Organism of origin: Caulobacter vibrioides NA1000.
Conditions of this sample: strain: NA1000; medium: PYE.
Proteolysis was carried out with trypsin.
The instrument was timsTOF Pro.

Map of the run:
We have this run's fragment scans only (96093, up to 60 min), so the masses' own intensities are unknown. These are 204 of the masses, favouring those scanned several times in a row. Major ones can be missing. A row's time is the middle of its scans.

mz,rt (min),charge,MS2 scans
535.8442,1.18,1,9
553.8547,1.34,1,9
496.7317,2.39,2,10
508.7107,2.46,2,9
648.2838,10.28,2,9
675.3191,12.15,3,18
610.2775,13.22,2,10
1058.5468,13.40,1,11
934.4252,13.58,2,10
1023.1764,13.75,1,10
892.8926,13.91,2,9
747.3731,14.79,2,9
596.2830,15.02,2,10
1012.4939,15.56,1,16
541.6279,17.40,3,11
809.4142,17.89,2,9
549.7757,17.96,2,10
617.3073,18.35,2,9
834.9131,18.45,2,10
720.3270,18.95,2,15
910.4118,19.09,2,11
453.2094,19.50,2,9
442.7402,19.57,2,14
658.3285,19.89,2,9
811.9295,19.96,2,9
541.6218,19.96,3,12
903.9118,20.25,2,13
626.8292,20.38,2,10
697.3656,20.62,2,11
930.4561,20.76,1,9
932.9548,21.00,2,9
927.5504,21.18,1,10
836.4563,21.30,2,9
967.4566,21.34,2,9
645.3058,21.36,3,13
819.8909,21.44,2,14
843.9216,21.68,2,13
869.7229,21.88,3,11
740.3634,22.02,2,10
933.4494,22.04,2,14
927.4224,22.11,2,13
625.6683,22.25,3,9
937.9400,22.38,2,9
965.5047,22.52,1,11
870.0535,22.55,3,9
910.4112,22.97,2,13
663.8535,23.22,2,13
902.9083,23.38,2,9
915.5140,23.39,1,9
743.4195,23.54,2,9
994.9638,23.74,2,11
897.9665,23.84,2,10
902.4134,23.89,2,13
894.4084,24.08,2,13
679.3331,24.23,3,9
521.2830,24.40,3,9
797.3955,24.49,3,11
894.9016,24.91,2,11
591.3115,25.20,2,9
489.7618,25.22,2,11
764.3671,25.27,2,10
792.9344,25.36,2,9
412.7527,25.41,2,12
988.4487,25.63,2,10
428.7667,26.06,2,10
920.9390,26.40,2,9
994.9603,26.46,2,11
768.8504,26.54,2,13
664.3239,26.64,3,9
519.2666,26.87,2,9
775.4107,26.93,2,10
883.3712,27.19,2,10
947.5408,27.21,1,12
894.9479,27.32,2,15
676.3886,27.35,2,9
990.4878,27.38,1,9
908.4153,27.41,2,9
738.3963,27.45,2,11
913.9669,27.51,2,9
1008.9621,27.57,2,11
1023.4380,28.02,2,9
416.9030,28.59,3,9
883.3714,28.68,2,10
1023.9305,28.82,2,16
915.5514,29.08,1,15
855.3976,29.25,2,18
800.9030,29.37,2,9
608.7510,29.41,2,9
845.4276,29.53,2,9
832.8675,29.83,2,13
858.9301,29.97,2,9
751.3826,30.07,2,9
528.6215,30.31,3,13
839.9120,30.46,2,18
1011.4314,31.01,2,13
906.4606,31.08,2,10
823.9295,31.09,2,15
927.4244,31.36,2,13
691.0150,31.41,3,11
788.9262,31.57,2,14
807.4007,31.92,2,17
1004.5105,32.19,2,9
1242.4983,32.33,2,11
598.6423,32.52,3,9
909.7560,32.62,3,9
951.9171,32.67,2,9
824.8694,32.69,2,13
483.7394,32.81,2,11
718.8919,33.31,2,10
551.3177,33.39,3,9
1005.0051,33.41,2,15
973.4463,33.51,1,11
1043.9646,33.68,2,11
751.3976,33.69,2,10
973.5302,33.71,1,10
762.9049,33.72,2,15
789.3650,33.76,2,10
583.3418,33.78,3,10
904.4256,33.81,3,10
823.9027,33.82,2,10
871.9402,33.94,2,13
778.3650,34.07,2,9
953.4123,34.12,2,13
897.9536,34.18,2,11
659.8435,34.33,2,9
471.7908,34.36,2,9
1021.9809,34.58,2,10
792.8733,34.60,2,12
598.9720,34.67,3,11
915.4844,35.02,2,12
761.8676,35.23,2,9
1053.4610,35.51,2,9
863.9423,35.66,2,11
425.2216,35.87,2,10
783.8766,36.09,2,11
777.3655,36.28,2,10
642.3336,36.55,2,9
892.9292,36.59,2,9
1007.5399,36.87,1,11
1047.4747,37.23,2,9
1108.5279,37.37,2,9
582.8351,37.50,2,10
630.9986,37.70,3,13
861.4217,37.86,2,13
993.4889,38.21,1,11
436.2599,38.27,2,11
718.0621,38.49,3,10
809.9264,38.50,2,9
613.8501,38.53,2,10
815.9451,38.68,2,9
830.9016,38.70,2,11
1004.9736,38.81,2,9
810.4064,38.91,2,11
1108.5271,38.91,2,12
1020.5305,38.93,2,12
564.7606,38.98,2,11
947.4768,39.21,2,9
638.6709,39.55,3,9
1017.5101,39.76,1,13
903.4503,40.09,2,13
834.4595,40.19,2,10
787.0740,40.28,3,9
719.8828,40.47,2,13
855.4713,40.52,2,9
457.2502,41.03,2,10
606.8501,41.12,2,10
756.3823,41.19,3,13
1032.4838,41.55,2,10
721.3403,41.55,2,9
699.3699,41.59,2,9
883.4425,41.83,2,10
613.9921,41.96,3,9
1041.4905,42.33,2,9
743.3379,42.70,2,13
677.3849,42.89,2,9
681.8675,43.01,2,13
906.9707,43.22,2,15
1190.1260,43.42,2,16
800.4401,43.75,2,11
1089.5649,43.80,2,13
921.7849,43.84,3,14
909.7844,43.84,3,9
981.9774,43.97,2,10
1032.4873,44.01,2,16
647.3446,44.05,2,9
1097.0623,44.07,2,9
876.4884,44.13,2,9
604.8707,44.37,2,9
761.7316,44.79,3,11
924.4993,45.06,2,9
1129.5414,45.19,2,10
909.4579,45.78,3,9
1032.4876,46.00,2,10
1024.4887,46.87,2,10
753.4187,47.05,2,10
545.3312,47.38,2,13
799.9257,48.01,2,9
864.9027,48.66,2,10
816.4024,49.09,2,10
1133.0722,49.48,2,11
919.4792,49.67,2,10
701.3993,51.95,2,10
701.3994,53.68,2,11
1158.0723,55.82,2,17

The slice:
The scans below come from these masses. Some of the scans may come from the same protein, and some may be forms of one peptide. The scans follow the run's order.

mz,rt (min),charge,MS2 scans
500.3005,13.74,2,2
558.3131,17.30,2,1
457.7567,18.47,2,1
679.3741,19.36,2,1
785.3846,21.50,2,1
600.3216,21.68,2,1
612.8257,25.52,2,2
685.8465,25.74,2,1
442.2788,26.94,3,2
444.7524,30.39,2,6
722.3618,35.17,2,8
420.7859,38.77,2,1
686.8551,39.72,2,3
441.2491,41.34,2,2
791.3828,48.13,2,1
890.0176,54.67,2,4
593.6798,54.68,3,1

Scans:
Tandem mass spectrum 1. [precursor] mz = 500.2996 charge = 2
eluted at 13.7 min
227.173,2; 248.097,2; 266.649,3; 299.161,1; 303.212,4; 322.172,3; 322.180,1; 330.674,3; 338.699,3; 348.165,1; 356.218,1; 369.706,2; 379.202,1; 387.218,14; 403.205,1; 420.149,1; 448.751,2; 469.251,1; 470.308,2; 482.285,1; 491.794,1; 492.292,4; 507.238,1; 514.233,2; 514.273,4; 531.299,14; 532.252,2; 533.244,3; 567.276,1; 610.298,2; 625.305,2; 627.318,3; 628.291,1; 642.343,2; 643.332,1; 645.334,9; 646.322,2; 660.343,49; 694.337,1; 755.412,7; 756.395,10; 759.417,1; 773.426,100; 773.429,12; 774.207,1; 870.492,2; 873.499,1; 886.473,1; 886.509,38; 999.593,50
Match: IILENNRK (confidence 99%)
Protein: Glycine--tRNA ligase beta subunit (glyS, A0A0H3C804)
Peak identities: 227.173 b2+ | 303.212 y2+ | 330.674 y5++ | 356.218 internal ILE | 387.218 y6++ | 514.233 internal ENNR | 514.273 y4-NH3+ | 531.299 y4+ | 660.343 y5+ | 755.412 y6-H2O+ | 756.395 y6-NH3+ | 773.426 y6+ | 886.509 y7+ | 999.593 p+

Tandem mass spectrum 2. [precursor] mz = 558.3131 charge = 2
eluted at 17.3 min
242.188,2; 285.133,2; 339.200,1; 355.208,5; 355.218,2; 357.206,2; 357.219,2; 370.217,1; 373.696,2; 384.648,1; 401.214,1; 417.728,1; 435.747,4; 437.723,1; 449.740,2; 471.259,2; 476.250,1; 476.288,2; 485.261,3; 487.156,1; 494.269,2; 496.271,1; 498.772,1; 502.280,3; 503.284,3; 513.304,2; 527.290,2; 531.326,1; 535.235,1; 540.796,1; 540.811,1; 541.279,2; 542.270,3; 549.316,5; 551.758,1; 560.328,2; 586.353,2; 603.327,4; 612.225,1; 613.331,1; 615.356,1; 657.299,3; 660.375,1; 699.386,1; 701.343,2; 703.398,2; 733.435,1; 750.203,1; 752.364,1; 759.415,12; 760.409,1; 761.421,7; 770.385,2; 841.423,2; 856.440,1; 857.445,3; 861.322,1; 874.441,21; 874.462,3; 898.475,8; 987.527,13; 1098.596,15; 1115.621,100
Match: KLDGVTFHAK (confidence 99%)
Protein: Glycine--tRNA ligase beta subunit (glyS, A0A0H3C804)
Peak identities: 242.188 b2+ | 339.200 b3-H2O+ | 355.208 y3+ | 357.219 b3+ | 437.723 y8++ | 449.740 b8++ | 476.250 b9-H2O++ | 485.261 b9++ | 494.269 y9++ | 496.271 b5-NH3+ | 502.280 y4+ | 513.304 b5+ | 549.316 p-H2O++ | 603.327 y5+ | 759.415 y7+ | 761.421 b7+ | 856.440 y8-H2O+ | 874.441 y8+ | 898.475 b8+ | 987.527 y9+ | 1115.621 p+

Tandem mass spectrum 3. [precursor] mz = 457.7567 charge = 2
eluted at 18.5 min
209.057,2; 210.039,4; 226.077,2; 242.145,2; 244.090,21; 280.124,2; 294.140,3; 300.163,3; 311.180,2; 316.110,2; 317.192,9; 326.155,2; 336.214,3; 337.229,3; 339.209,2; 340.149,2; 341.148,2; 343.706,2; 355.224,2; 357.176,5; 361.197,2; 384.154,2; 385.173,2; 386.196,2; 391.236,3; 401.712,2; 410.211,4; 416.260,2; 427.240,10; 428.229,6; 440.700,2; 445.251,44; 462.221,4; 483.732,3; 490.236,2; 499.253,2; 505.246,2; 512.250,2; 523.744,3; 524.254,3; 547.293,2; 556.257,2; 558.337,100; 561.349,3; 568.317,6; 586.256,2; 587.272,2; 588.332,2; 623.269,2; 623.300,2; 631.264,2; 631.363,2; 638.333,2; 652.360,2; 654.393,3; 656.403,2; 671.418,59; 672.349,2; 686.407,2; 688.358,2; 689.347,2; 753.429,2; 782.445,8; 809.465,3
Match: DQIIQAAR (confidence 99%)
Protein: TetR-family transcriptional regulator (CCNA_01864, A0A0H3C8D2)
Peak identities: 244.090 b2+ | 300.163 y3-NH3+ | 317.192 y3+ | 336.214 y6++ | 340.149 b3-NH3+ | 357.176 b3+ | 427.240 y4-H2O+ | 428.229 y4-NH3+ | 445.251 y4+ | 558.337 y5+ | 654.393 y6-NH3+ | 671.418 y6+ | 782.445 y7-NH3+

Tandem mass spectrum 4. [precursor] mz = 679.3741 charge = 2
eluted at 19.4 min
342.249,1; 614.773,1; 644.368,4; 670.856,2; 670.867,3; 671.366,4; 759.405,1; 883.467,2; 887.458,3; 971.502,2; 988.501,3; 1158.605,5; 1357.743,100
Match: KAGLTQDQLVER (confidence 90%)
Protein: Glycine--tRNA ligase beta subunit (glyS, A0A0H3C804)
Peak identities: 644.368 y5+ | 670.867 p-NH3++ | 671.366 p-NH3++ 13C | 759.405 y6+ | 887.458 y7+ | 988.501 y8+ | 1158.605 y10+ | 1357.743 p+

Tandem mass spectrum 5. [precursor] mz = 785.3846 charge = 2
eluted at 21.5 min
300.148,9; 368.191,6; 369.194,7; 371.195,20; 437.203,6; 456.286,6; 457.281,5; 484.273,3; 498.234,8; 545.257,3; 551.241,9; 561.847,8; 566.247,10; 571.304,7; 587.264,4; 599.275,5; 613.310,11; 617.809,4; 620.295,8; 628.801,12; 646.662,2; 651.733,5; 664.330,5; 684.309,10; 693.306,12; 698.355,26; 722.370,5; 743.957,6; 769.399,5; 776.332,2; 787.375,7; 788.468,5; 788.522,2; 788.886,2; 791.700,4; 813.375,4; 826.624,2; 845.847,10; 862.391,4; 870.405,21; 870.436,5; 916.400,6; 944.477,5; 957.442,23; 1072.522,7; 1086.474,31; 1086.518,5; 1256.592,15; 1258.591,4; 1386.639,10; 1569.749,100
Match: AIEGIESGDVTEGHR (confidence 90%)
Protein: Glycine--tRNA ligase beta subunit (glyS, A0A0H3C804)
Peak identities: 369.194 y3+ | 371.195 b4+ | 484.273 b5+ | 498.234 y4+ | 613.310 b6+ | 620.295 y12-NH3++ | 628.801 y12++ | 684.309 y13-H2O++ | 693.306 y13++ | 698.355 y6+ | 813.375 y7+ | 870.405 y8+ | 957.442 y9+ | 1072.522 b11+ | 1086.474 y10+ | 1256.592 y12+ | 1258.591 b13+ | 1569.749 p+

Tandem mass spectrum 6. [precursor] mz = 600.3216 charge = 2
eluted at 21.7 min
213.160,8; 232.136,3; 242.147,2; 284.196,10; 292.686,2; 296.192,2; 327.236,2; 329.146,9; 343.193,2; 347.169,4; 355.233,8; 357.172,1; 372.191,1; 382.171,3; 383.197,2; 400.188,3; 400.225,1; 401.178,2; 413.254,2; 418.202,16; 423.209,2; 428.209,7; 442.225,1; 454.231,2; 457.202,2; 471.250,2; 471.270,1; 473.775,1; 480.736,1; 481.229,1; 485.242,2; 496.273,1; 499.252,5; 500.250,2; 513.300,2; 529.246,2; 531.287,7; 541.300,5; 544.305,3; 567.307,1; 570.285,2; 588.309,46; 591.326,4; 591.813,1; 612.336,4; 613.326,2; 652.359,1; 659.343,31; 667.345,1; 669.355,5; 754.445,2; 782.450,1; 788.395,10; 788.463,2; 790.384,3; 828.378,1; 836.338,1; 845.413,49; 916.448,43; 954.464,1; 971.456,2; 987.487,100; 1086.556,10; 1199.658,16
Match: IVAAGEAGIADGR (confidence 99%)
Protein: TetR-family transcriptional regulator (CCNA_01864, A0A0H3C8D2)
Peak identities: 213.160 b2+ | 232.136 y2+ | 242.147 internal VAA | 284.196 b3+ | 329.146 internal AAGE | 347.169 y3+ | 355.233 b4+ | 400.188 y4-H2O+ | 401.178 y4-NH3+ | 418.202 y4+ | 423.209 y9++ | 485.242 y11-H2O++ | 513.300 a6+ | 531.287 y5+ | 541.300 b6+ | 588.309 y6+ | 591.326 p-H2O++ | 591.813 p-NH3++ | 612.336 b7+ | 659.343 y7+ | 669.355 b8+ | 754.445 a9+ | 782.450 b9+ | 788.395 y8+ | 828.378 y9-NH3+ | 845.413 y9+ | 916.448 y10+ | 987.487 y11+ | 1086.556 y12+

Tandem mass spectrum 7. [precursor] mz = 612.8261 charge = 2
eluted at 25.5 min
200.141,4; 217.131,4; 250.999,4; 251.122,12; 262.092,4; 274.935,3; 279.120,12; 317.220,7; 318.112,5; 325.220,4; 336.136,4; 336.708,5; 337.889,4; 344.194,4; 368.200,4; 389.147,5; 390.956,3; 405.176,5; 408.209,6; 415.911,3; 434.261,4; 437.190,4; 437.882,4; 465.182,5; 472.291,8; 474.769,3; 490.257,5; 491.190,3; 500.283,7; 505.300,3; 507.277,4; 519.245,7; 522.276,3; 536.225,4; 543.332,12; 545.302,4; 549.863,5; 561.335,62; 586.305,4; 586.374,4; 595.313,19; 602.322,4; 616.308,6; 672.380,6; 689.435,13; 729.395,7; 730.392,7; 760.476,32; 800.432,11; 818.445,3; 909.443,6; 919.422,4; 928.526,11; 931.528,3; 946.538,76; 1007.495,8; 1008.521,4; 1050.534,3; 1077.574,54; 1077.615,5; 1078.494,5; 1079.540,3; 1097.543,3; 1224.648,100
Match: FMGEAKPFVAK (confidence 99%)
Protein: Glycine--tRNA ligase beta subunit (glyS, A0A0H3C804)
Peak identities: 200.141 y2-H2O+ | 251.122 a2+ | 279.120 b2+ | 317.220 y3+ | 318.112 internal MGE | 336.136 b3+ | 336.708 y6-NH3++ | 389.147 internal MGEA | 437.190 a4+ | 465.182 b4+ | 472.291 internal KPFV | 536.225 b5+ | 561.335 y5+ | 689.435 y6+ | 760.476 y7+ | 928.526 y9-H2O+ | 946.538 y9+ | 1007.495 b9+ | 1077.574 y10+ | 1224.648 p+

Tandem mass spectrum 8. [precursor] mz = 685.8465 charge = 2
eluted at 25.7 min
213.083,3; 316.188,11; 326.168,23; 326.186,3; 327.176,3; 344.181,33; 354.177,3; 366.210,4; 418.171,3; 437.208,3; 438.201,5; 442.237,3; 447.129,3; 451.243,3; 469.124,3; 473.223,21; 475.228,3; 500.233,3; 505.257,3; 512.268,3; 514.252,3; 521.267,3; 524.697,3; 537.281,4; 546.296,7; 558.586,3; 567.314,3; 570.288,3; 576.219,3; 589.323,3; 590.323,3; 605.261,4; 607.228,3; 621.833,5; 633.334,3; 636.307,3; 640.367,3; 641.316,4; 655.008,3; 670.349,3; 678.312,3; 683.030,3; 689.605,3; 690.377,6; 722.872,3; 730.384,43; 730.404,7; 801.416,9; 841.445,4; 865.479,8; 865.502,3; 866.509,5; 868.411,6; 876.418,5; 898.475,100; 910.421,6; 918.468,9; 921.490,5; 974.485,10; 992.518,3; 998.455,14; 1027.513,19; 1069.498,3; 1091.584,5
Match: [Acetyl]-STIEPAPSSVGQR (confidence 99%)
Protein: TetR-family transcriptional regulator (CCNA_01864, A0A0H3C8D2)
Peak identities: 213.083 b2-H2O+ | 316.188 a3+ | 326.168 b3-H2O+ | 344.181 b3+ | 442.237 y4-NH3+ | 473.223 b4+ | 505.257 y10-H2O++ | 514.252 y10++ | 546.296 y5+ | 570.288 b5+ | 633.334 y6+ | 641.316 b6+ | 730.384 y7+ | 801.416 y8+ | 898.475 y9+ | 1027.513 y10+

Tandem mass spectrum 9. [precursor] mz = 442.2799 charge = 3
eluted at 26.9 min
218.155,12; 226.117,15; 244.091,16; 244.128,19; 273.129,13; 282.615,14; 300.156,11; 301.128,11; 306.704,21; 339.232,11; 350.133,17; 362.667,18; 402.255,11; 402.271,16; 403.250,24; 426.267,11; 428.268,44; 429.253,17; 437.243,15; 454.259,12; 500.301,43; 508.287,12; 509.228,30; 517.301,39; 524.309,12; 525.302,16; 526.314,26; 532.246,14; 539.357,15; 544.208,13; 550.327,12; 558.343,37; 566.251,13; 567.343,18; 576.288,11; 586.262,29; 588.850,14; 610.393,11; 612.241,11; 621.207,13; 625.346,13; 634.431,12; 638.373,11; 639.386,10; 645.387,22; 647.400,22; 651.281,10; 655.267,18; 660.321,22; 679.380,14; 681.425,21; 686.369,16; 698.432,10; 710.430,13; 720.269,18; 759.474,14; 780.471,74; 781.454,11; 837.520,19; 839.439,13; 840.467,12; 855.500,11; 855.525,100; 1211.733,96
Match: LLDKPLKDALAK (confidence 99%)
Protein: Glycine--tRNA ligase beta subunit (glyS, A0A0H3C804)
Peak identities: 300.156 internal DAL | 402.271 y4+ | 428.268 y8++ | 517.301 y5+ | 525.302 internal PLKDA | 539.357 a5+ | 550.327 b5-NH3+ | 567.343 b5+ | 645.387 y6+ | 837.520 y8-H2O+ | 855.525 y8+ | 1211.733 y11+

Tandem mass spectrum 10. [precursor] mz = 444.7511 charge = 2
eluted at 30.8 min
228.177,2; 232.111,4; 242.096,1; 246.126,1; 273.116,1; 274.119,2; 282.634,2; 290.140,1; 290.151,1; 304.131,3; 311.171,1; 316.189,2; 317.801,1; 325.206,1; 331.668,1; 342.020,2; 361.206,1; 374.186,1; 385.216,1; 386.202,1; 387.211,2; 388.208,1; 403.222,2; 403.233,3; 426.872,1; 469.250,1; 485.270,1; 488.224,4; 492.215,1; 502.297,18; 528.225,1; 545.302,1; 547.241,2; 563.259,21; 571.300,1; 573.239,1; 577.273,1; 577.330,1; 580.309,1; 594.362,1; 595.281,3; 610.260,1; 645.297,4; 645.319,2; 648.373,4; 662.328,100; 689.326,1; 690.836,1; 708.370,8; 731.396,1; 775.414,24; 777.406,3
Match: ILC[Carbamidomethyl]VLDR (confidence 95%)
Protein: Glycine--tRNA ligase beta subunit (glyS, A0A0H3C804)
Peak identities: 273.116 y2-NH3+ | 290.151 y2+ | 331.668 y5++ | 385.216 y3-H2O+ | 386.202 y3-NH3+ | 387.211 b3+ | 388.208 y6++ | 403.233 y3+ | 485.270 y4-NH3+ | 502.297 y4+ | 645.297 y5-NH3+ | 662.328 y5+ | 775.414 y6+

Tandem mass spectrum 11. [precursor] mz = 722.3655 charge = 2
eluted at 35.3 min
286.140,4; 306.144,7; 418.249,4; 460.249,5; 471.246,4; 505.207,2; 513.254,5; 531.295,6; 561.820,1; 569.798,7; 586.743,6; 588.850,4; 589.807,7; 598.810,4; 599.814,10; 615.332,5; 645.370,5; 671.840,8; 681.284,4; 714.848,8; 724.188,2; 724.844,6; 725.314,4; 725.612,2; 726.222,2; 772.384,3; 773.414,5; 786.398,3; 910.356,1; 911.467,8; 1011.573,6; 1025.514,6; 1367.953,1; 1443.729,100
Match: TFGLDHEIADAVR (confidence 99%)
Protein: Glycine--tRNA ligase beta subunit (glyS, A0A0H3C804)
Peak identities: 306.144 b3+ | 460.249 y4+ | 513.254 y9++ | 531.295 y5+ | 569.798 y10++ | 671.840 y12++ | 773.414 y7+ | 1025.514 y9+ | 1443.729 p+

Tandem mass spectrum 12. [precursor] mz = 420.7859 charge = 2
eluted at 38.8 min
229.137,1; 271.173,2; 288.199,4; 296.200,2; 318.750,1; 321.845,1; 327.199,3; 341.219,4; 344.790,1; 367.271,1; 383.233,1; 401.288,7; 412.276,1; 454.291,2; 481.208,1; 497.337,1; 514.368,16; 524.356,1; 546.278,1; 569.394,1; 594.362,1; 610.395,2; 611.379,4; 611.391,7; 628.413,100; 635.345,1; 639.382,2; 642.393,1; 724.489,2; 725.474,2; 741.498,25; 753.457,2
Match: VINLILR (confidence 99%)
Protein: TetR-family transcriptional regulator (CCNA_01864, A0A0H3C8D2)
Peak identities: 271.173 y2-NH3+ | 288.199 y2+ | 327.199 b3+ | 341.219 internal INL | 401.288 y3+ | 412.276 p-NH3++ | 497.337 y4-NH3+ | 514.368 y4+ | 611.391 y5-NH3+ | 628.413 y5+ | 741.498 y6+

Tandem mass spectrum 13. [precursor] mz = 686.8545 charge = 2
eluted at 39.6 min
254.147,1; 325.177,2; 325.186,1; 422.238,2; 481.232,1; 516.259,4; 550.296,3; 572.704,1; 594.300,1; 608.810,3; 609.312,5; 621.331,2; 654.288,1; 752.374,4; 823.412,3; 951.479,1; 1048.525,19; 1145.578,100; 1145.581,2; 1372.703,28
Match: VGAPPQAMEGFLR (confidence 99%)
Protein: Glycine--tRNA ligase beta subunit (glyS, A0A0H3C804)
Peak identities: 325.186 b4+ | 422.238 b5+ | 550.296 b6+ | 608.810 y11++ | 621.331 b7+ | 654.288 internal PPQAME | 752.374 b8+ | 823.412 y7+ | 951.479 y8+ | 1048.525 y9+ | 1145.578 y10+ | 1372.703 p+

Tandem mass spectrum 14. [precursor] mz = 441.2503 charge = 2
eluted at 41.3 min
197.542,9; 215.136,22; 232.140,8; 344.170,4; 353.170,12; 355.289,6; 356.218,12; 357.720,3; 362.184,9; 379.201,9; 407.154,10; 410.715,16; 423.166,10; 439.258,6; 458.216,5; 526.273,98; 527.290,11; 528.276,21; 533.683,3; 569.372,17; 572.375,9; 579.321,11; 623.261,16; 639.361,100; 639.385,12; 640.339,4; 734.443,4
Match: EIIFFGR (confidence 98%)
Protein: TetR-family transcriptional regulator (CCNA_01864, A0A0H3C8D2)
Peak identities: 215.136 a2+ | 232.140 y2+ | 356.218 b3+ | 362.184 y3-NH3+ | 526.273 y4+ | 639.361 y5+

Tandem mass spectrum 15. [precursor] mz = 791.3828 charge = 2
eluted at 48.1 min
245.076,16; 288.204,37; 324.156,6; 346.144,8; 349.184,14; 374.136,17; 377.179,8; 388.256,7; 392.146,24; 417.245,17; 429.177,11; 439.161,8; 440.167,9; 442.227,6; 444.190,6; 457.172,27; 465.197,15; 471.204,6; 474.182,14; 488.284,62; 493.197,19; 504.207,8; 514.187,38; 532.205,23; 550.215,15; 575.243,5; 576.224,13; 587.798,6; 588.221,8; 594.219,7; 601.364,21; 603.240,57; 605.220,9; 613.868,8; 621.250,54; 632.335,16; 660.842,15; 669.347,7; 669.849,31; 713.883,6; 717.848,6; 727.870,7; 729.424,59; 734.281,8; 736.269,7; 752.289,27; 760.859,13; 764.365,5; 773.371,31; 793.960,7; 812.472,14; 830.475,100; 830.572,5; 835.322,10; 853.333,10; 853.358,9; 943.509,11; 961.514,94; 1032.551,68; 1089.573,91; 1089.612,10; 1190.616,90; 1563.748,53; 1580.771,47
Match: EDFTGAMTQLAELR (confidence 99%)
Protein: Glycine--tRNA ligase beta subunit (glyS, A0A0H3C804)
Peak identities: 245.076 b2+ | 288.204 y2+ | 374.136 b3-H2O+ | 377.179 internal FTGA | 392.146 b3+ | 417.245 y3+ | 442.227 internal QLAE | 465.197 a4+ | 488.284 y4+ | 493.197 b4+ | 532.205 b5-H2O+ | 550.215 b5+ | 601.364 y5+ | 603.240 b6-H2O+ | 621.250 b6+ | 660.842 y12-NH3++ | 669.347 y12++ | 717.848 y13-H2O++ | 729.424 y6+ | 734.281 b7-H2O+ | 752.289 b7+ | 812.472 y7-H2O+ | 830.475 y7+ | 835.322 b8-H2O+ | 853.333 b8+ | 943.509 y8-H2O+ | 961.514 y8+ | 1032.551 y9+ | 1089.573 y10+ | 1190.616 y11+

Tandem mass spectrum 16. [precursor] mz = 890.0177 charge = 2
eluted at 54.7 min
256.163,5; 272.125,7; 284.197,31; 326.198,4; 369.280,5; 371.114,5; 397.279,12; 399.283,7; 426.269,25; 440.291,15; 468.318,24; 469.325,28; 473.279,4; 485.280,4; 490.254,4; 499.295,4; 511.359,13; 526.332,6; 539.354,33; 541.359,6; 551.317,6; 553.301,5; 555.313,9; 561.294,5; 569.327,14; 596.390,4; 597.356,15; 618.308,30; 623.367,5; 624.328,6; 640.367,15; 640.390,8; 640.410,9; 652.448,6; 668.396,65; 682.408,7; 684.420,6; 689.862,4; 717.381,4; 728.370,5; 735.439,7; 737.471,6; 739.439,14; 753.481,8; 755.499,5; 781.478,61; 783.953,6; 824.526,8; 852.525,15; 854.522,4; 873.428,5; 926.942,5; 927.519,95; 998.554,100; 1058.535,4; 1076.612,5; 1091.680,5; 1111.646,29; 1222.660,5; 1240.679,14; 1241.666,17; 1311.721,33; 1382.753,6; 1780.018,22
Match: IVALAAEIAPLVGADVEK (confidence 99%)
Protein: Glycine--tRNA ligase beta subunit (glyS, A0A0H3C804)
Peak identities: 272.125 internal AAE | 284.197 b3+ | 397.279 b4+ | 468.318 b5+ | 490.254 y4+ | 511.359 a6+ | 539.354 b6+ | 553.301 internal PLVGAD | 561.294 y5+ | 618.308 y6+ | 668.396 b7+ | 717.381 y7+ | 781.478 b8+ | 783.953 y16++ | 824.526 a9+ | 852.525 b9+ | 927.519 y9+ | 998.554 y10+ | 1111.646 y11+ | 1222.660 y12-H2O+ | 1240.679 y12+ | 1311.721 y13+ | 1382.753 y14+

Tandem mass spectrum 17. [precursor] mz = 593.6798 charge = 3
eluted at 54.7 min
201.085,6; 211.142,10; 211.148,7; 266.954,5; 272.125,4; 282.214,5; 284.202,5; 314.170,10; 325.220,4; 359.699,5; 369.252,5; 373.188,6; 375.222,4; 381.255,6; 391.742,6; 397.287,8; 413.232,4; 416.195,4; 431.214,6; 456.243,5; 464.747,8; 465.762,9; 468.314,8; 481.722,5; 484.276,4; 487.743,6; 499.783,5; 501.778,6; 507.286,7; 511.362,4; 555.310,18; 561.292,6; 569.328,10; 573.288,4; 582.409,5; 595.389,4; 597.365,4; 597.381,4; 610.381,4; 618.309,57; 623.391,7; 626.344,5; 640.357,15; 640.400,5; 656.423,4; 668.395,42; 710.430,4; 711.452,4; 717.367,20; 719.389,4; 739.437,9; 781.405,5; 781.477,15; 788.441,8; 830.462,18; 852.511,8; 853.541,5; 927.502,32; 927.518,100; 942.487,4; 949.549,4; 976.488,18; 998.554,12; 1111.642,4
The same neutral mass as scan 16, in a different charge state and at about the same time. Recurring here: scan 16's b8+, b9+, y5+, y6+, y7+, y9+, y10+ and y11+.
Match: IVALAAEIAPLVGADVEK (confidence 99%)
Protein: Glycine--tRNA ligase beta subunit (glyS, A0A0H3C804)
Peak identities: 201.085 internal AE | 272.125 internal AAE | 284.202 b3+ | 314.170 internal AEI | 375.222 y3+ | 397.287 b4+ | 468.314 b5+ | 499.783 y10++ | 561.292 y5+ | 618.309 y6+ | 640.400 a7+ | 668.395 b7+ | 717.367 y7+ | 781.477 b8+ | 830.462 y8+ | 852.511 b9+ | 927.518 y9+ | 998.554 y10+ | 1111.642 y11+

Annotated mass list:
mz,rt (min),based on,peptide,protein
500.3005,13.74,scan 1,IILENNRK,glyS
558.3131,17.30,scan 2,KLDGVTFHAK,glyS
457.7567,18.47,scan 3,DQIIQAAR,TetR-family transcriptional regulator (A0A0H3C8D2)
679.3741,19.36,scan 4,KAGLTQDQLVER,glyS
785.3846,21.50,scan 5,AIEGIESGDVTEGHR,glyS
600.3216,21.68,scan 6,IVAAGEAGIADGR,TetR-family transcriptional regulator (A0A0H3C8D2)
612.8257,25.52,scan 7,FMGEAKPFVAK,glyS
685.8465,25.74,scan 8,[Acetyl]-STIEPAPSSVGQR,TetR-family transcriptional regulator (A0A0H3C8D2)
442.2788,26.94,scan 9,LLDKPLKDALAK,glyS
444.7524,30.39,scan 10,ILC[Carbamidomethyl]VLDR,glyS
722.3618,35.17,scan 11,TFGLDHEIADAVR,glyS
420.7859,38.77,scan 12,VINLILR,TetR-family transcriptional regulator (A0A0H3C8D2)
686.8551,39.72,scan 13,VGAPPQAMEGFLR,glyS
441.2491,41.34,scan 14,EIIFFGR,TetR-family transcriptional regulator (A0A0H3C8D2)
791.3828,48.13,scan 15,EDFTGAMTQLAELR,glyS
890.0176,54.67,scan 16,IVALAAEIAPLVGADVEK,glyS
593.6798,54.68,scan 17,IVALAAEIAPLVGADVEK,glyS

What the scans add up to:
- Scans 1, 2, 4, 5, 7, 9, 10, 11, 13, 15, 16 and 17: 11 peptides of Glycine--tRNA ligase beta subunit (glyS, A0A0H3C804). These scans cover residues 75-99, 151-157, 163-188, 337-346, 357-374, 408-420, 479-486 and 624-649 of its 692 residues.
- Scans 3, 6, 8, 12 and 14: 5 peptides of TetR-family transcriptional regulator (CCNA_01864, A0A0H3C8D2). These scans cover residues 2-14, 23-30, 79-91, 146-152 and 197-203 of its 207 residues.